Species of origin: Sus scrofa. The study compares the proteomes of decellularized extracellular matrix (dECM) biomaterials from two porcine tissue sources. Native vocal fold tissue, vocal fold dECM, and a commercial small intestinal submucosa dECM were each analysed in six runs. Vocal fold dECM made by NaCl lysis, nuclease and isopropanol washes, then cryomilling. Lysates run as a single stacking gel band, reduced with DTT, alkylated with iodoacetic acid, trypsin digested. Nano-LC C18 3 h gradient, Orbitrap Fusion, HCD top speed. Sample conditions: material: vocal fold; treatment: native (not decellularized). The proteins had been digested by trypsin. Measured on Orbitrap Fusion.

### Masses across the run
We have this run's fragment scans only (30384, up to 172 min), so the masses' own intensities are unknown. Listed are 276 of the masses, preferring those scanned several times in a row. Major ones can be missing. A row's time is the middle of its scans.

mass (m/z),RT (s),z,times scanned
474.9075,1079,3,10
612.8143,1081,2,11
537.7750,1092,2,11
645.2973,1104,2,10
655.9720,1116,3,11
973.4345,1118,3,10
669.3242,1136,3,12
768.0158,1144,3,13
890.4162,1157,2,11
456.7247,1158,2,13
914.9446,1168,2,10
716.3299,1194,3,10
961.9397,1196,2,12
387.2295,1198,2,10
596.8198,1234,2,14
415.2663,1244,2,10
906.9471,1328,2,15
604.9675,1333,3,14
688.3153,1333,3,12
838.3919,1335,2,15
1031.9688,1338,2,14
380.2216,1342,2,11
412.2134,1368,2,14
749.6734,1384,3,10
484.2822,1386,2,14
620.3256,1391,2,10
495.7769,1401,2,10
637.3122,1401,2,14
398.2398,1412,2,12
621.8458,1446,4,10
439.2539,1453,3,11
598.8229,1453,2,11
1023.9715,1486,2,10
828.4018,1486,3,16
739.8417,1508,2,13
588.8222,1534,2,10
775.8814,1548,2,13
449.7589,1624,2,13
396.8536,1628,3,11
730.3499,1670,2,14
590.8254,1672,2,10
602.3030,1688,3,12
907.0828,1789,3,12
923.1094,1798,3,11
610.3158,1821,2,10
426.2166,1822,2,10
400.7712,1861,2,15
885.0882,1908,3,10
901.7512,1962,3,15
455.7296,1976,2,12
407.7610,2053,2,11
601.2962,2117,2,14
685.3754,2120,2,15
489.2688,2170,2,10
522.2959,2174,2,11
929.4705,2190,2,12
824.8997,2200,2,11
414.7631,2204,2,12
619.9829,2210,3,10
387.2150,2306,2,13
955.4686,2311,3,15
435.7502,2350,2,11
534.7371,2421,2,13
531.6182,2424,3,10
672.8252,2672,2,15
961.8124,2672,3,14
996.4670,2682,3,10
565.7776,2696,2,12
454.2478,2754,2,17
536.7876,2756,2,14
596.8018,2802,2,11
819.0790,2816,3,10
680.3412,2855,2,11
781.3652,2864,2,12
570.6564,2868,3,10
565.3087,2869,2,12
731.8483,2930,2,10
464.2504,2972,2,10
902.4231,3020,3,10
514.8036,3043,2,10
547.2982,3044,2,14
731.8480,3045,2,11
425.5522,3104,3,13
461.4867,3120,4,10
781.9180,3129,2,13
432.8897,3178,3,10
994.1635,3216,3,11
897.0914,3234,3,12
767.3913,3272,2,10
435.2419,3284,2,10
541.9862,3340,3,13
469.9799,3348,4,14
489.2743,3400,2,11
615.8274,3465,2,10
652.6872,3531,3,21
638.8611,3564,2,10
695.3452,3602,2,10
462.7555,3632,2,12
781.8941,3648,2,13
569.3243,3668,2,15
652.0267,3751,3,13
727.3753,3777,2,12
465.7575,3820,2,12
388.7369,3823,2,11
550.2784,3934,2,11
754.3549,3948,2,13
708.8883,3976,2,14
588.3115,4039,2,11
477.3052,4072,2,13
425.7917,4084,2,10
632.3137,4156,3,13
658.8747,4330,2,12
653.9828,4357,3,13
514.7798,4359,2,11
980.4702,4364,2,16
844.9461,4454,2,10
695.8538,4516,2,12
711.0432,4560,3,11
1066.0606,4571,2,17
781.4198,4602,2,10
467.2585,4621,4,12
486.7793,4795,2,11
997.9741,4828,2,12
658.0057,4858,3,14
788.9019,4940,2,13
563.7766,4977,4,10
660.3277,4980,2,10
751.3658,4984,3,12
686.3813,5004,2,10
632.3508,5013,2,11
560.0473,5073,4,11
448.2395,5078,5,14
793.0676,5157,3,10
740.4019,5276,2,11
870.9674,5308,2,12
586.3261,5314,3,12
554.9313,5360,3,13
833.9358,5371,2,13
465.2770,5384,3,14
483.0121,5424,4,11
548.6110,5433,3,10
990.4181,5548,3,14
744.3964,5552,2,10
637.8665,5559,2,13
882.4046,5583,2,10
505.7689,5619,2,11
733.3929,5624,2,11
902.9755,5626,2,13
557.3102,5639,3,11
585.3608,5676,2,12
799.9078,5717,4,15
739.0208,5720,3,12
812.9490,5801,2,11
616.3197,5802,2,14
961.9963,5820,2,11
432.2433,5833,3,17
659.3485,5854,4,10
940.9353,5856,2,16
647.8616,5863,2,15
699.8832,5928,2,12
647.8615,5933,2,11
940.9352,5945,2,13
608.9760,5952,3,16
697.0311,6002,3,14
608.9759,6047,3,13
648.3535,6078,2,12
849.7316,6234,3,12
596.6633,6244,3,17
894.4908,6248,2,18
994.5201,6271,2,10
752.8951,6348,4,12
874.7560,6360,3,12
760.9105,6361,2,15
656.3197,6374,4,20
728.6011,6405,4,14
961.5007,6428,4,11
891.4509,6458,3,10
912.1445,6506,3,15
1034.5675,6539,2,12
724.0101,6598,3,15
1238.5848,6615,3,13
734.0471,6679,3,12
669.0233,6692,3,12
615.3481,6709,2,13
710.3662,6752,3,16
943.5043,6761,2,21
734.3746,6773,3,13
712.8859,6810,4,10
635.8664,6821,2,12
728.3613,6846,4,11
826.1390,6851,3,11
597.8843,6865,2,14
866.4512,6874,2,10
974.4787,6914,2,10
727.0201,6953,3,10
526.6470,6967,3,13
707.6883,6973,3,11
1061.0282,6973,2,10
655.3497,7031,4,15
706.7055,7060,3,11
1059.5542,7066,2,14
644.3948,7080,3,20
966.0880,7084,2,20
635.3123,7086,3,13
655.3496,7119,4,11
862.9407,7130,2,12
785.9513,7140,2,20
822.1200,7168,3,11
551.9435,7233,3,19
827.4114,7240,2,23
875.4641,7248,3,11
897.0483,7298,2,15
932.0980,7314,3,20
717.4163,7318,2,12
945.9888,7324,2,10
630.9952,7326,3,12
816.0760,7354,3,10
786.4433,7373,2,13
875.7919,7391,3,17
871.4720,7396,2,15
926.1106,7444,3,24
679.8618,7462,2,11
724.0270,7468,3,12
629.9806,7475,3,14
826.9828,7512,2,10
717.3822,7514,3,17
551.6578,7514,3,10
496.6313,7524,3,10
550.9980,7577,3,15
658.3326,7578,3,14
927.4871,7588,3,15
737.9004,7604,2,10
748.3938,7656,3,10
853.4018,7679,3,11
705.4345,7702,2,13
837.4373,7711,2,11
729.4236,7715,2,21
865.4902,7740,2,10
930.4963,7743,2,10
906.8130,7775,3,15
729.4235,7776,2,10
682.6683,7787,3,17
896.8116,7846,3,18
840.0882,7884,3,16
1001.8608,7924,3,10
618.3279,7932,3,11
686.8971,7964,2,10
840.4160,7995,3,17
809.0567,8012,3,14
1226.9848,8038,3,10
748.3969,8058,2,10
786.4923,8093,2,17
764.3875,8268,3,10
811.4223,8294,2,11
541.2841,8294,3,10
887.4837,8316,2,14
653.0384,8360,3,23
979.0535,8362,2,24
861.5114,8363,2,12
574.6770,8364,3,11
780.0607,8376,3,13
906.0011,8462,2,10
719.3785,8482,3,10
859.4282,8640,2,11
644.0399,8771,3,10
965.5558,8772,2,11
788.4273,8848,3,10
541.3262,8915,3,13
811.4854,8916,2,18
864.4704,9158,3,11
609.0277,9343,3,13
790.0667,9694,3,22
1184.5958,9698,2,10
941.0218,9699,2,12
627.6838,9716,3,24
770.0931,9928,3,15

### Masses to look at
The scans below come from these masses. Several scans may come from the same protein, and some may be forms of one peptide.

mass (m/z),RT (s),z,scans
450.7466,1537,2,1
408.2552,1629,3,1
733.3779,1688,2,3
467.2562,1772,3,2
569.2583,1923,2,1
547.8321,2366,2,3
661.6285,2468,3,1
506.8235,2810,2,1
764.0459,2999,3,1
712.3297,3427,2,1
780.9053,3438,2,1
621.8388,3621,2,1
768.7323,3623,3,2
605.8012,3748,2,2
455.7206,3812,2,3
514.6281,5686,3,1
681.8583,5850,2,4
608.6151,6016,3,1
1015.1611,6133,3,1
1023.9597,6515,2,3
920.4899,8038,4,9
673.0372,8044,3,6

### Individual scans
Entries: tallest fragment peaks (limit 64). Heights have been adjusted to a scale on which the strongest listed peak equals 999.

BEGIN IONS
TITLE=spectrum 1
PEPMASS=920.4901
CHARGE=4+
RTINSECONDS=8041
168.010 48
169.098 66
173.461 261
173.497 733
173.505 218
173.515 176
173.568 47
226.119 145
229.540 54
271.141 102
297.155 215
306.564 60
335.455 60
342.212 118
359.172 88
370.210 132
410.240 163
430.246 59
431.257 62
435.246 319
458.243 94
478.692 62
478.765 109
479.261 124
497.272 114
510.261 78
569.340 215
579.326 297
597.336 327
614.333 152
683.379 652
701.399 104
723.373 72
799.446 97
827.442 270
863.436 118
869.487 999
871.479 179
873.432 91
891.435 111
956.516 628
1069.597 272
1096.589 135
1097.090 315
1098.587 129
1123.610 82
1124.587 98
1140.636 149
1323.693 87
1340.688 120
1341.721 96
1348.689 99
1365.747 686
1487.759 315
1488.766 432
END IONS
Assignment: no reliable match

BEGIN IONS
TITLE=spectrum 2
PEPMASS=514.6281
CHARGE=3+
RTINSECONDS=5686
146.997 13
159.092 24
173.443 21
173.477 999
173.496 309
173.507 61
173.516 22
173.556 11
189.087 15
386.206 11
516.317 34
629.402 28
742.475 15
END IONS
Assignment: LQETAAWLLLQQK
Probability: 90%
Marked peaks:
516.317 y4
629.402 y5
159.092 imm W
742.475 y6
386.206 y3-NH3

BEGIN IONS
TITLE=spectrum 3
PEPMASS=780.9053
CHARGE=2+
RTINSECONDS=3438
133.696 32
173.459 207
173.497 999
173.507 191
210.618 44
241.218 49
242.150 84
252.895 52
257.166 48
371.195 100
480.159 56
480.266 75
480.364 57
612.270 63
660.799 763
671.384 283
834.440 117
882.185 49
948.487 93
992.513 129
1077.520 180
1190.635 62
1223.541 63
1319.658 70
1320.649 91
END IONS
Assignment: LQELENYPGIQTR
Probability: 99%
Marked peaks:
671.384 y6
1077.520 y9
834.440 y7
371.195 b3
948.487 y8
242.150 b2
1319.658 y11
1190.635 y10

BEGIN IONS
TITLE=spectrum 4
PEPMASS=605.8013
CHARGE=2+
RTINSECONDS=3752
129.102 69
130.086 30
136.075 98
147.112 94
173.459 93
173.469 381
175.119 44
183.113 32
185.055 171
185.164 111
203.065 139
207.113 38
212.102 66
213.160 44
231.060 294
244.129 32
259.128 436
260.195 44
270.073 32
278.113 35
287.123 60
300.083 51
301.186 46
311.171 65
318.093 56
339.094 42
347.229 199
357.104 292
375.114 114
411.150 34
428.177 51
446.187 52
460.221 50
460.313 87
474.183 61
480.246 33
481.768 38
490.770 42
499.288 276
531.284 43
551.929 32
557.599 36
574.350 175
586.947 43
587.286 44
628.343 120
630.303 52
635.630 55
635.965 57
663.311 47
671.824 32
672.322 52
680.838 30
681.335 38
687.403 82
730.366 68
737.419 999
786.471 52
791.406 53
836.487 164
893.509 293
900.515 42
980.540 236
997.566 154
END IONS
Assignment: DDSGVYNISLK
Probability: 99%
Marked peaks:
737.419 y6
231.060 b2
893.509 y8
357.104 b4-H2O
980.540 y9
347.229 y3
574.350 y5
836.487 y7
203.065 a2
375.114 b4
136.075 imm Y
147.112 y1
460.313 y4
129.102 y1-H2O
474.183 b5
318.093 b3
446.187 a5
300.083 b3-H2O
260.195 y2
490.770 y9++
481.768 y9-H2O++
278.113 int(YN)
244.129 int(SGV)
130.086 y1-NH3
Probable co-eluting peptide: IVPNVLLEQGK/2 at m/z 605.36, with b2 213.160, y6 687.403, y7 786.471, y8 900.515, y9 997.566

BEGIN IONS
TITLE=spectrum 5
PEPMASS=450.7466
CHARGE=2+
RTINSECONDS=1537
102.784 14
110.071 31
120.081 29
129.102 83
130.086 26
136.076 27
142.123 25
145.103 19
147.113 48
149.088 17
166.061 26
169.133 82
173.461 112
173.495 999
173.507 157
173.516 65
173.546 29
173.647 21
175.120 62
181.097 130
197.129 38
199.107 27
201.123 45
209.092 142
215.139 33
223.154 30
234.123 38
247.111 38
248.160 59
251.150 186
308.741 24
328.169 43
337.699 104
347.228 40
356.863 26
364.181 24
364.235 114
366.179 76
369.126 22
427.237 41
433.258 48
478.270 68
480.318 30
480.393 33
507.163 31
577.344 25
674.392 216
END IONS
Assignment: EPPVMVTK
Probability: 99%
Marked peaks:
674.392 y6
209.092 b2-H2O
337.699 y6++
129.102 y1-H2O
478.270 y4
248.160 y2
147.113 y1
328.169 int(PVM)
427.237 int(PVMV)
347.228 y3
199.107 a2
130.086 y1-NH3

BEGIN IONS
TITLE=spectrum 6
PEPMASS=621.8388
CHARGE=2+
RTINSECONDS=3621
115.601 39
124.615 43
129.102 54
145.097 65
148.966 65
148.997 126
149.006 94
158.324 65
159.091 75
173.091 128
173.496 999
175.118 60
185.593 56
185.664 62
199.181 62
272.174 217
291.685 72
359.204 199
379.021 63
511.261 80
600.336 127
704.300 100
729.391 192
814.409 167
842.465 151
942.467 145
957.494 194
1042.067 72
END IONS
Assignment: TALDLEQIPSR
Probability: 99%
Marked peaks:
359.204 y3
957.494 y8
729.391 y6
842.465 y7
173.091 b2
600.336 y5
145.097 a2
175.118 y1

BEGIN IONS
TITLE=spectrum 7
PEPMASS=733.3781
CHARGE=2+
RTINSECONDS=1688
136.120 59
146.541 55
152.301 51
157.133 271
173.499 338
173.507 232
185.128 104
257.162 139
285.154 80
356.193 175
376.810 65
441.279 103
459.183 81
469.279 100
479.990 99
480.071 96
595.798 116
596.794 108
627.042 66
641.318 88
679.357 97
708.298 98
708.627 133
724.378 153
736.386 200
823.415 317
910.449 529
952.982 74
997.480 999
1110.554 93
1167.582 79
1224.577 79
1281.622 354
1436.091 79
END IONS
Assignment: AIGGGLSSSGGSSSTIK
Probability: 99%
Marked peaks:
997.480 y11
910.449 y10
1281.622 y15
823.415 y9
157.133 a2
736.386 y8
356.193 b5
724.378 p-H2O++
185.128 b2
441.279 a6
469.279 b6
679.357 y7
1110.554 y12
641.318 y15++
285.154 int(IGGG)
1167.582 y13

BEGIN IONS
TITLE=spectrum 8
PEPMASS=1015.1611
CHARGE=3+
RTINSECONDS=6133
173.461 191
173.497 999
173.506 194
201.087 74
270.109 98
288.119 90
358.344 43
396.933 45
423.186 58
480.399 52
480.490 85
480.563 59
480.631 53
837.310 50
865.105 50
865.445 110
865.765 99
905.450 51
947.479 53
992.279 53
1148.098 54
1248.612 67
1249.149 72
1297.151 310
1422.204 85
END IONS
Assignment: AESYPDSSTLVIDVAERDDSGVYNISLK
Probability: 60%
Competing matches: anything else, probability 40%
Marked peaks:
1297.151 y24++
270.109 b3-H2O
288.119 b3
1422.204 y26++
201.087 b2
947.479 y17++

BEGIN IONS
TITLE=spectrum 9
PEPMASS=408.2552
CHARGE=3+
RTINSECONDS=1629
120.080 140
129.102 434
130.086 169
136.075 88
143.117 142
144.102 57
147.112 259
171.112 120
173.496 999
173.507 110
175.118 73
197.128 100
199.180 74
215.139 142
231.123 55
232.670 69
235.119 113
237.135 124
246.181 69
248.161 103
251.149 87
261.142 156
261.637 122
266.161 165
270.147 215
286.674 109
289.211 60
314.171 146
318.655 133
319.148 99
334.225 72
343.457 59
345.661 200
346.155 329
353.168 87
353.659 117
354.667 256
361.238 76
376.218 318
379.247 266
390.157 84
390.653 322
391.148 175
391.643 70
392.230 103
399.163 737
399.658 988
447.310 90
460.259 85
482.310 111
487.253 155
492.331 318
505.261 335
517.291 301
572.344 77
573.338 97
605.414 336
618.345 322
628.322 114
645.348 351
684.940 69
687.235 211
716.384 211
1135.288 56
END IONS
Assignment: KHILIIEGATK
Probability: 99%
Marked peaks:
129.102 y1-H2O
605.414 b5
505.261 y5
618.345 y6
492.331 b4
376.218 y4
379.247 b3
147.112 y1
130.086 y1-NH3
266.161 b2
487.253 y5-H2O
248.161 y2
361.238 b3-H2O

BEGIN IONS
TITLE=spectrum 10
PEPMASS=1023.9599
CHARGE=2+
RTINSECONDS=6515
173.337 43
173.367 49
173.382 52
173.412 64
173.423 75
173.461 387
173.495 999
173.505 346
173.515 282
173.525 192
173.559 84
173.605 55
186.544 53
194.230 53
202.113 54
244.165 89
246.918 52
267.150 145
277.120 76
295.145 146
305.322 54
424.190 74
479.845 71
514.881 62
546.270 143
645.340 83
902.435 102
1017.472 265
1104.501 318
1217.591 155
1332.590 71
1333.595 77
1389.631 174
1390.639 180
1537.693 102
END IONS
Assignment: unassigned

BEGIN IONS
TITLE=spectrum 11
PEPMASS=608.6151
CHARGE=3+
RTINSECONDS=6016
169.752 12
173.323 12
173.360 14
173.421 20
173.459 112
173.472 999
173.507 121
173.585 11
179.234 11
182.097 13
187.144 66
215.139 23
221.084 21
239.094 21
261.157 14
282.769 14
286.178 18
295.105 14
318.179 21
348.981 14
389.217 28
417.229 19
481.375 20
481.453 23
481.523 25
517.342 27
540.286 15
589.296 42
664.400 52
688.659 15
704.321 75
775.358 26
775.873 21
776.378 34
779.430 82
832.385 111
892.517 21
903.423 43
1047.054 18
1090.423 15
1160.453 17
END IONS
Assignment: SGDGQDDAGELDFSGLLK
Probability: 90%
Marked peaks:
779.430 y7
187.144 y3++
664.400 y6
517.342 y5
892.517 y8
1160.453 b12
Probable co-eluting peptide: TLAFLFTGAAGADAEAGGGK/3 at m/z 608.98, with b2 215.139, y3 261.157, b3 286.178, y4 318.179, y5 389.217, y7 589.296, y8 704.321, y9 775.358, y10 832.385, y11 903.423

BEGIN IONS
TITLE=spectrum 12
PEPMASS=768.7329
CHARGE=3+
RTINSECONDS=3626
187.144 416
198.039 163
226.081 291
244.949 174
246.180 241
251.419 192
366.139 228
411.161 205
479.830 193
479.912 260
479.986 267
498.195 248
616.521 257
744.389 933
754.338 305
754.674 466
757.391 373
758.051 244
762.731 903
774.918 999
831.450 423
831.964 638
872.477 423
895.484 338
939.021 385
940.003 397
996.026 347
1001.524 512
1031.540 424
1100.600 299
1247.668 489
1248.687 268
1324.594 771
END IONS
Assignment: QNANSQLSTLFVEKPQSGEVK
Probability: 99%
Marked peaks:
774.918 y14++
744.389 y7
762.731 p-H2O+++
1001.524 y9
1247.668 y11
1031.540 y19++
872.477 y8
831.450 y15++
939.021 y17++
996.026 y18++
895.484 y16++
1100.600 y10
226.081 b2-NH3
498.195 b5-NH3
246.180 y2
411.161 b4-NH3

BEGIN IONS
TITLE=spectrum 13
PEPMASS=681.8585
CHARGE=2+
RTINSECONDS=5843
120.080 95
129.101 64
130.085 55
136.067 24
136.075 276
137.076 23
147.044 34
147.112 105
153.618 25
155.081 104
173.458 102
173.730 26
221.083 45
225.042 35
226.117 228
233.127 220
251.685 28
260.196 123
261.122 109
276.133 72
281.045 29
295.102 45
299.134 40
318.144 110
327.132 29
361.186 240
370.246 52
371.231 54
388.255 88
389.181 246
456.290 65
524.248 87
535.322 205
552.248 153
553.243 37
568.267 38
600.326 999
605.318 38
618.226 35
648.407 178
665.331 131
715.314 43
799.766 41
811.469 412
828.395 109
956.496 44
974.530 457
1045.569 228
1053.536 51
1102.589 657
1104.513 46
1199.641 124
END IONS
Assignment: YPGAYYIFQIK
Probability: 99%
Marked peaks:
600.326 y10++
1102.589 y9
974.530 y7
811.469 y6
136.075 imm Y
389.181 b4
361.186 a4
226.117 int(PGA)
1045.569 y8
233.127 a2
535.322 y4
648.407 y5
552.248 b5
665.331 int(PGAYYI)
1199.641 y10
260.196 y2
318.144 b3
828.395 b7
261.122 b2
147.112 y1
155.081 int(PG)
120.080 imm F
388.255 y3
524.248 a5
276.133 int(FQ)
129.101 y1-H2O
130.085 y1-NH3
371.231 y3-NH3
370.246 y3-H2O
715.314 b6
327.132 int(YY)

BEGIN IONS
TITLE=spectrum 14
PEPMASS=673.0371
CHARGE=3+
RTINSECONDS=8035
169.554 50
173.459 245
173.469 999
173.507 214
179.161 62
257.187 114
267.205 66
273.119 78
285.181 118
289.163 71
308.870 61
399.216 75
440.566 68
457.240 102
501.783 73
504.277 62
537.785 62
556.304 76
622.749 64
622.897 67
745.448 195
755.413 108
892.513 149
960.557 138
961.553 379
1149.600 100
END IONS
Assignment: SGQLAVQALEQFATVVEVK
Probability: 90%
Marked peaks:
745.448 y7
892.513 y8
755.413 b8
457.240 b5
1149.600 y10
273.119 b3
556.304 b6
501.783 y9-H2O++

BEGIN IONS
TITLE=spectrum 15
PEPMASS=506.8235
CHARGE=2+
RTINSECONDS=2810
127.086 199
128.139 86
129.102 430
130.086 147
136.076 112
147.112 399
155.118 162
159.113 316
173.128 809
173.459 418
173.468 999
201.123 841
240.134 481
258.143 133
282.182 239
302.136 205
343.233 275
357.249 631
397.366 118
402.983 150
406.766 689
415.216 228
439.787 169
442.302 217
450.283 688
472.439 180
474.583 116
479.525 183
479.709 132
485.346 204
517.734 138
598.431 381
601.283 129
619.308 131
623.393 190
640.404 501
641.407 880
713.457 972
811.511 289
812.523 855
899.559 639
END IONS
Assignment: LSVDLKPLK
Probability: 99%
Marked peaks:
713.457 y6
812.523 y7
201.123 b2
173.128 a2
406.766 y7++
450.283 y8++
899.559 y8
357.249 y3
129.102 y1-H2O
147.112 y1
598.431 y5
282.182 b3-H2O
415.216 b4
302.136 int(SVD)
485.346 y4
130.086 y1-NH3

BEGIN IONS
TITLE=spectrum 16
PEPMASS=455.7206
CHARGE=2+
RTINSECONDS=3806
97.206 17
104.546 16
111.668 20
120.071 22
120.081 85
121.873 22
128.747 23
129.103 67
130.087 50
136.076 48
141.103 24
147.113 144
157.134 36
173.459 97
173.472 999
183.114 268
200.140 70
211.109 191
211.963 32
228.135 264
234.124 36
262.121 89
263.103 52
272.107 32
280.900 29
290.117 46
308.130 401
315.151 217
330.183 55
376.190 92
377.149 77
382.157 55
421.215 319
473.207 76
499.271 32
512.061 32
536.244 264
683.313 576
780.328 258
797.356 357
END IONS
Assignment: LNFDLC[Carboxymethyl]K
Probability: 99%
Marked peaks:
683.313 y5
308.130 y2
797.356 y6
421.215 y3
536.244 y4
228.135 b2
780.328 y6-NH3
211.109 b2-NH3
147.113 y1
376.190 int(FDL)
262.121 int(NF)
120.081 imm F
377.149 int(NFD)
473.207 b4-NH3
200.140 a2
129.103 y1-H2O
263.103 int(FD)
130.087 y1-NH3
290.117 y2-H2O
234.124 int(NF-CO)

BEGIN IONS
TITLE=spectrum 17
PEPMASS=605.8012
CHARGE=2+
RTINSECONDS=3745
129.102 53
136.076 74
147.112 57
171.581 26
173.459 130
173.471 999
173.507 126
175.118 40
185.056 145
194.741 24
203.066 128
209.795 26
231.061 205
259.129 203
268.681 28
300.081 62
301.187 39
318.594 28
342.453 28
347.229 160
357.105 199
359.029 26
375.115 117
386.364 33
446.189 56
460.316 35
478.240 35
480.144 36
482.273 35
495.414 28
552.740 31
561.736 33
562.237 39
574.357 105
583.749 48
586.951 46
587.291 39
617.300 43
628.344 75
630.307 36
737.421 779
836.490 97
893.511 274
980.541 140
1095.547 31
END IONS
The same precursor as scan 4 and at about the same time. Recurring here: scan 4's y1, y3, y4, y5, y6, y7, y8 and y9.
Assignment: DDSGVYNISLK
Probability: 99%
Marked peaks:
737.421 y6
893.511 y8
231.061 b2
357.105 b4-H2O
347.229 y3
980.541 y9
203.066 a2
375.115 b4
574.357 y5
836.490 y7
136.076 imm Y
300.081 b3-H2O
147.112 y1
129.102 y1-H2O
460.316 y4

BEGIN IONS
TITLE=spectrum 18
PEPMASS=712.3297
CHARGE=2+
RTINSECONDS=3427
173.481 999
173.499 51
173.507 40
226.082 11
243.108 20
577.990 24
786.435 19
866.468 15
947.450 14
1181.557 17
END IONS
Assignment: NQSFC[Carboxymethyl]PTVNLDK
Probability: 90%
Marked peaks:
243.108 b2
786.435 y7
1181.557 y10
947.450 y8
226.082 b2-NH3

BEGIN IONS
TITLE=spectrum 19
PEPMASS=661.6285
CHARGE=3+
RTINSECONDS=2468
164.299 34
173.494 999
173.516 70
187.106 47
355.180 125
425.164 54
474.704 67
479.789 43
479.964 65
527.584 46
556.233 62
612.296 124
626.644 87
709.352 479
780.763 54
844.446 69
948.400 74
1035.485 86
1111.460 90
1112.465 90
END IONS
Assignment: C[Carboxymethyl]HAGHLN[Deamidated]GVYYPGGTYSK
Probability: 80%
Competing matches: anything else, probability 20%
Marked peaks:
709.352 y7
355.180 y7++
612.296 y6
1112.465 b10 M+1
1111.460 b10
1035.485 y9
948.400 b9
474.704 b9++
556.233 b10++
425.164 b8++

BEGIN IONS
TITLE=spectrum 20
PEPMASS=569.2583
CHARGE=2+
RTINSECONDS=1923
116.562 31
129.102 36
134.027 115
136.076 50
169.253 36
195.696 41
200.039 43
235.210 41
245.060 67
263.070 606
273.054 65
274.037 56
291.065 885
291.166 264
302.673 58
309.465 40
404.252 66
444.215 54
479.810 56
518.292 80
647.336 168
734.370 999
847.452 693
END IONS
Assignment: C[Carboxymethyl]EISENISGK
Probability: 99%
Marked peaks:
734.370 y7
291.065 b2
847.452 y8
263.070 a2
291.166 y3
647.336 y6
134.027 a1
518.292 y5
404.252 y4
273.054 b2-H2O
129.102 y1-H2O

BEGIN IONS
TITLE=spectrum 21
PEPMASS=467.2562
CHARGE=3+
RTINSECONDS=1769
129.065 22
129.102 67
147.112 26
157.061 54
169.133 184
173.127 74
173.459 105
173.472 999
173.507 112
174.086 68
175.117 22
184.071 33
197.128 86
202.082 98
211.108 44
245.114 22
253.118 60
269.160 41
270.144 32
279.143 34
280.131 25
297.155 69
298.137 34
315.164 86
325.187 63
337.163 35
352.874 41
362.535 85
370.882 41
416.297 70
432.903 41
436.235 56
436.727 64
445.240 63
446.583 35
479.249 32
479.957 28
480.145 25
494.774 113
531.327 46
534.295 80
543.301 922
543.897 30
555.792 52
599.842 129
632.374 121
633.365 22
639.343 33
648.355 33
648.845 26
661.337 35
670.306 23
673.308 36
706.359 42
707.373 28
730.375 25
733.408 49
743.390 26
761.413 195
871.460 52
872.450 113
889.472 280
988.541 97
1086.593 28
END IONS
Assignment: NSLPVQETDRLK
Probability: 99%
Marked peaks:
543.301 y9++
889.472 y7
761.413 y6
169.133 int(PV-CO)
599.842 y10++
632.374 y5
872.450 y7-NH3
494.774 y8++
202.082 b2
988.541 y8
197.128 int(PV)
315.164 b3
362.535 y9+++
534.295 y9-H2O++
416.297 y3
297.155 b3-H2O
174.086 a2
129.102 y1-H2O
436.727 y7-NH3++
445.240 y7++
325.187 int(PVQ)
436.235 y7-H2O++
871.460 y7-H2O
531.327 y4
298.137 b3-NH3
639.343 b6
184.071 b2-H2O
147.112 y1
670.306 int(PVQETD)

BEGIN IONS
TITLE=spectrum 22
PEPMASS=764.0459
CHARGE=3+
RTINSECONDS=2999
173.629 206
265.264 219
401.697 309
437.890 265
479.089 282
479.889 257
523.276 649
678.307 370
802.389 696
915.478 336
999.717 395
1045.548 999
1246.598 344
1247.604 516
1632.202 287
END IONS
Assignment: IRENM[Oxidation]AALQSDPQQQELFR
Probability: 60%
Competing matches: anything else, probability 40%
Marked peaks:
1045.548 y8
802.389 b7
523.276 y8++
1247.604 y10
915.478 b8
401.697 b7++

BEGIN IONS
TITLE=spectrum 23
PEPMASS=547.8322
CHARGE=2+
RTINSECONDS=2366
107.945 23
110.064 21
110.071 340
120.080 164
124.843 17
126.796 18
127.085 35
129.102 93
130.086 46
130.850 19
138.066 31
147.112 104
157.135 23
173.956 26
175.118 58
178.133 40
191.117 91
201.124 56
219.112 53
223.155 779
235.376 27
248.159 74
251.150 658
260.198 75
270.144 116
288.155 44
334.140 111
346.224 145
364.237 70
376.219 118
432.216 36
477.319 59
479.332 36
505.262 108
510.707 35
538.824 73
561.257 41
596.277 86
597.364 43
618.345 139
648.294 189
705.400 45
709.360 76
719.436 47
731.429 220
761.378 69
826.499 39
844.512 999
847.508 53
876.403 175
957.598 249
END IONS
Against scan 9, the neutral mass is about 128.09 Da lighter. Recurring here: scan 9's y1, y2, y4, y5 and y6. Shifted by that mass: that scan's b3 to 251.150 (b2 here), b4 to 364.237 (b3 here), b5 to 477.319 (b4 here).
Assignment: HILIIEGATK
Probability: 99%
Marked peaks:
844.512 y8
223.155 a2
251.150 b2
110.071 imm H
957.598 y9
731.429 y7
346.224 b3-H2O
618.345 y6
376.219 y4
505.262 y5
147.112 y1
129.102 y1-H2O
248.159 y2
538.824 p-H2O++
364.237 b3
477.319 b4
847.508 b8
719.436 b6
130.086 y1-NH3
826.499 y8-H2O

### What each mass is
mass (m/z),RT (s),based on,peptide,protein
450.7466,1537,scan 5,EPPVMVTK,MYBPC1
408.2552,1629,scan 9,KHILIIEGATK,MYBPC1
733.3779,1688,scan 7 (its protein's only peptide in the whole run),AIGGGLSSSGGSSSTIK,"Keratin, type II cytoskeletal 5 (A0A480ZZ07) (or a close relative) (rests on one peptide)"
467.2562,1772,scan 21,NSLPVQETDRLK,MYBPC1
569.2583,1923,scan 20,C[Carboxymethyl]EISENISGK,MYBPC1
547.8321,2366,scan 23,HILIIEGATK,MYBPC1
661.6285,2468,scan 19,C[Carboxymethyl]HAGHLN[Deamidated]GVYYPGGTYSK (uncertain),"FGG, if the peptide is right"
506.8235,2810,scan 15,LSVDLKPLK,MYBPC1
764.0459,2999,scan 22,IRENM[Oxidation]AALQSDPQQQELFR (uncertain),"ACADVL, if the peptide is right"
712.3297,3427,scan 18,NQSFC[Carboxymethyl]PTVNLDK,Large ribosomal subunit protein uL15 (A0A4X1SN08)
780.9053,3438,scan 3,LQELENYPGIQTR,BDH2
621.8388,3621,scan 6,TALDLEQIPSR,LRPPRC
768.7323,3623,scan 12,QNANSQLSTLFVEKPQSGEVK,MYBPC1
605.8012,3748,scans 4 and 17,DDSGVYNISLK,MYBPC1
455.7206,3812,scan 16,LNFDLC[Carboxymethyl]K,MYBPC1
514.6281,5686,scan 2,LQETAAWLLLQQK,C4a anaphylatoxin (A0A8D1JAI8)
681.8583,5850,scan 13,YPGAYYIFQIK,FBLN5
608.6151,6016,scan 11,SGDGQDDAGELDFSGLLK,MYBPC1
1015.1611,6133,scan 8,AESYPDSSTLVIDVAERDDSGVYNISLK (uncertain),"MYBPC1, if the peptide is right"
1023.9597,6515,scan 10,unassigned,-
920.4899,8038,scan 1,unassigned,-
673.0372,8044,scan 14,SGQLAVQALEQFATVVEVK,ACADVL

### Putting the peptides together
- Scans 4, 5, 9, 11, 12, 15, 16, 17, 20, 21 and 23: 10 peptides of Myosin-binding protein C, slow-type (MYBPC1, A0A4X1T308). These scans cover residues 125-145, 253-270, 414-421, 472-482, 501-509, 529-538, 542-553, 667-677 and 744-750 of its 1233 residues. Scan 8 may belong here too.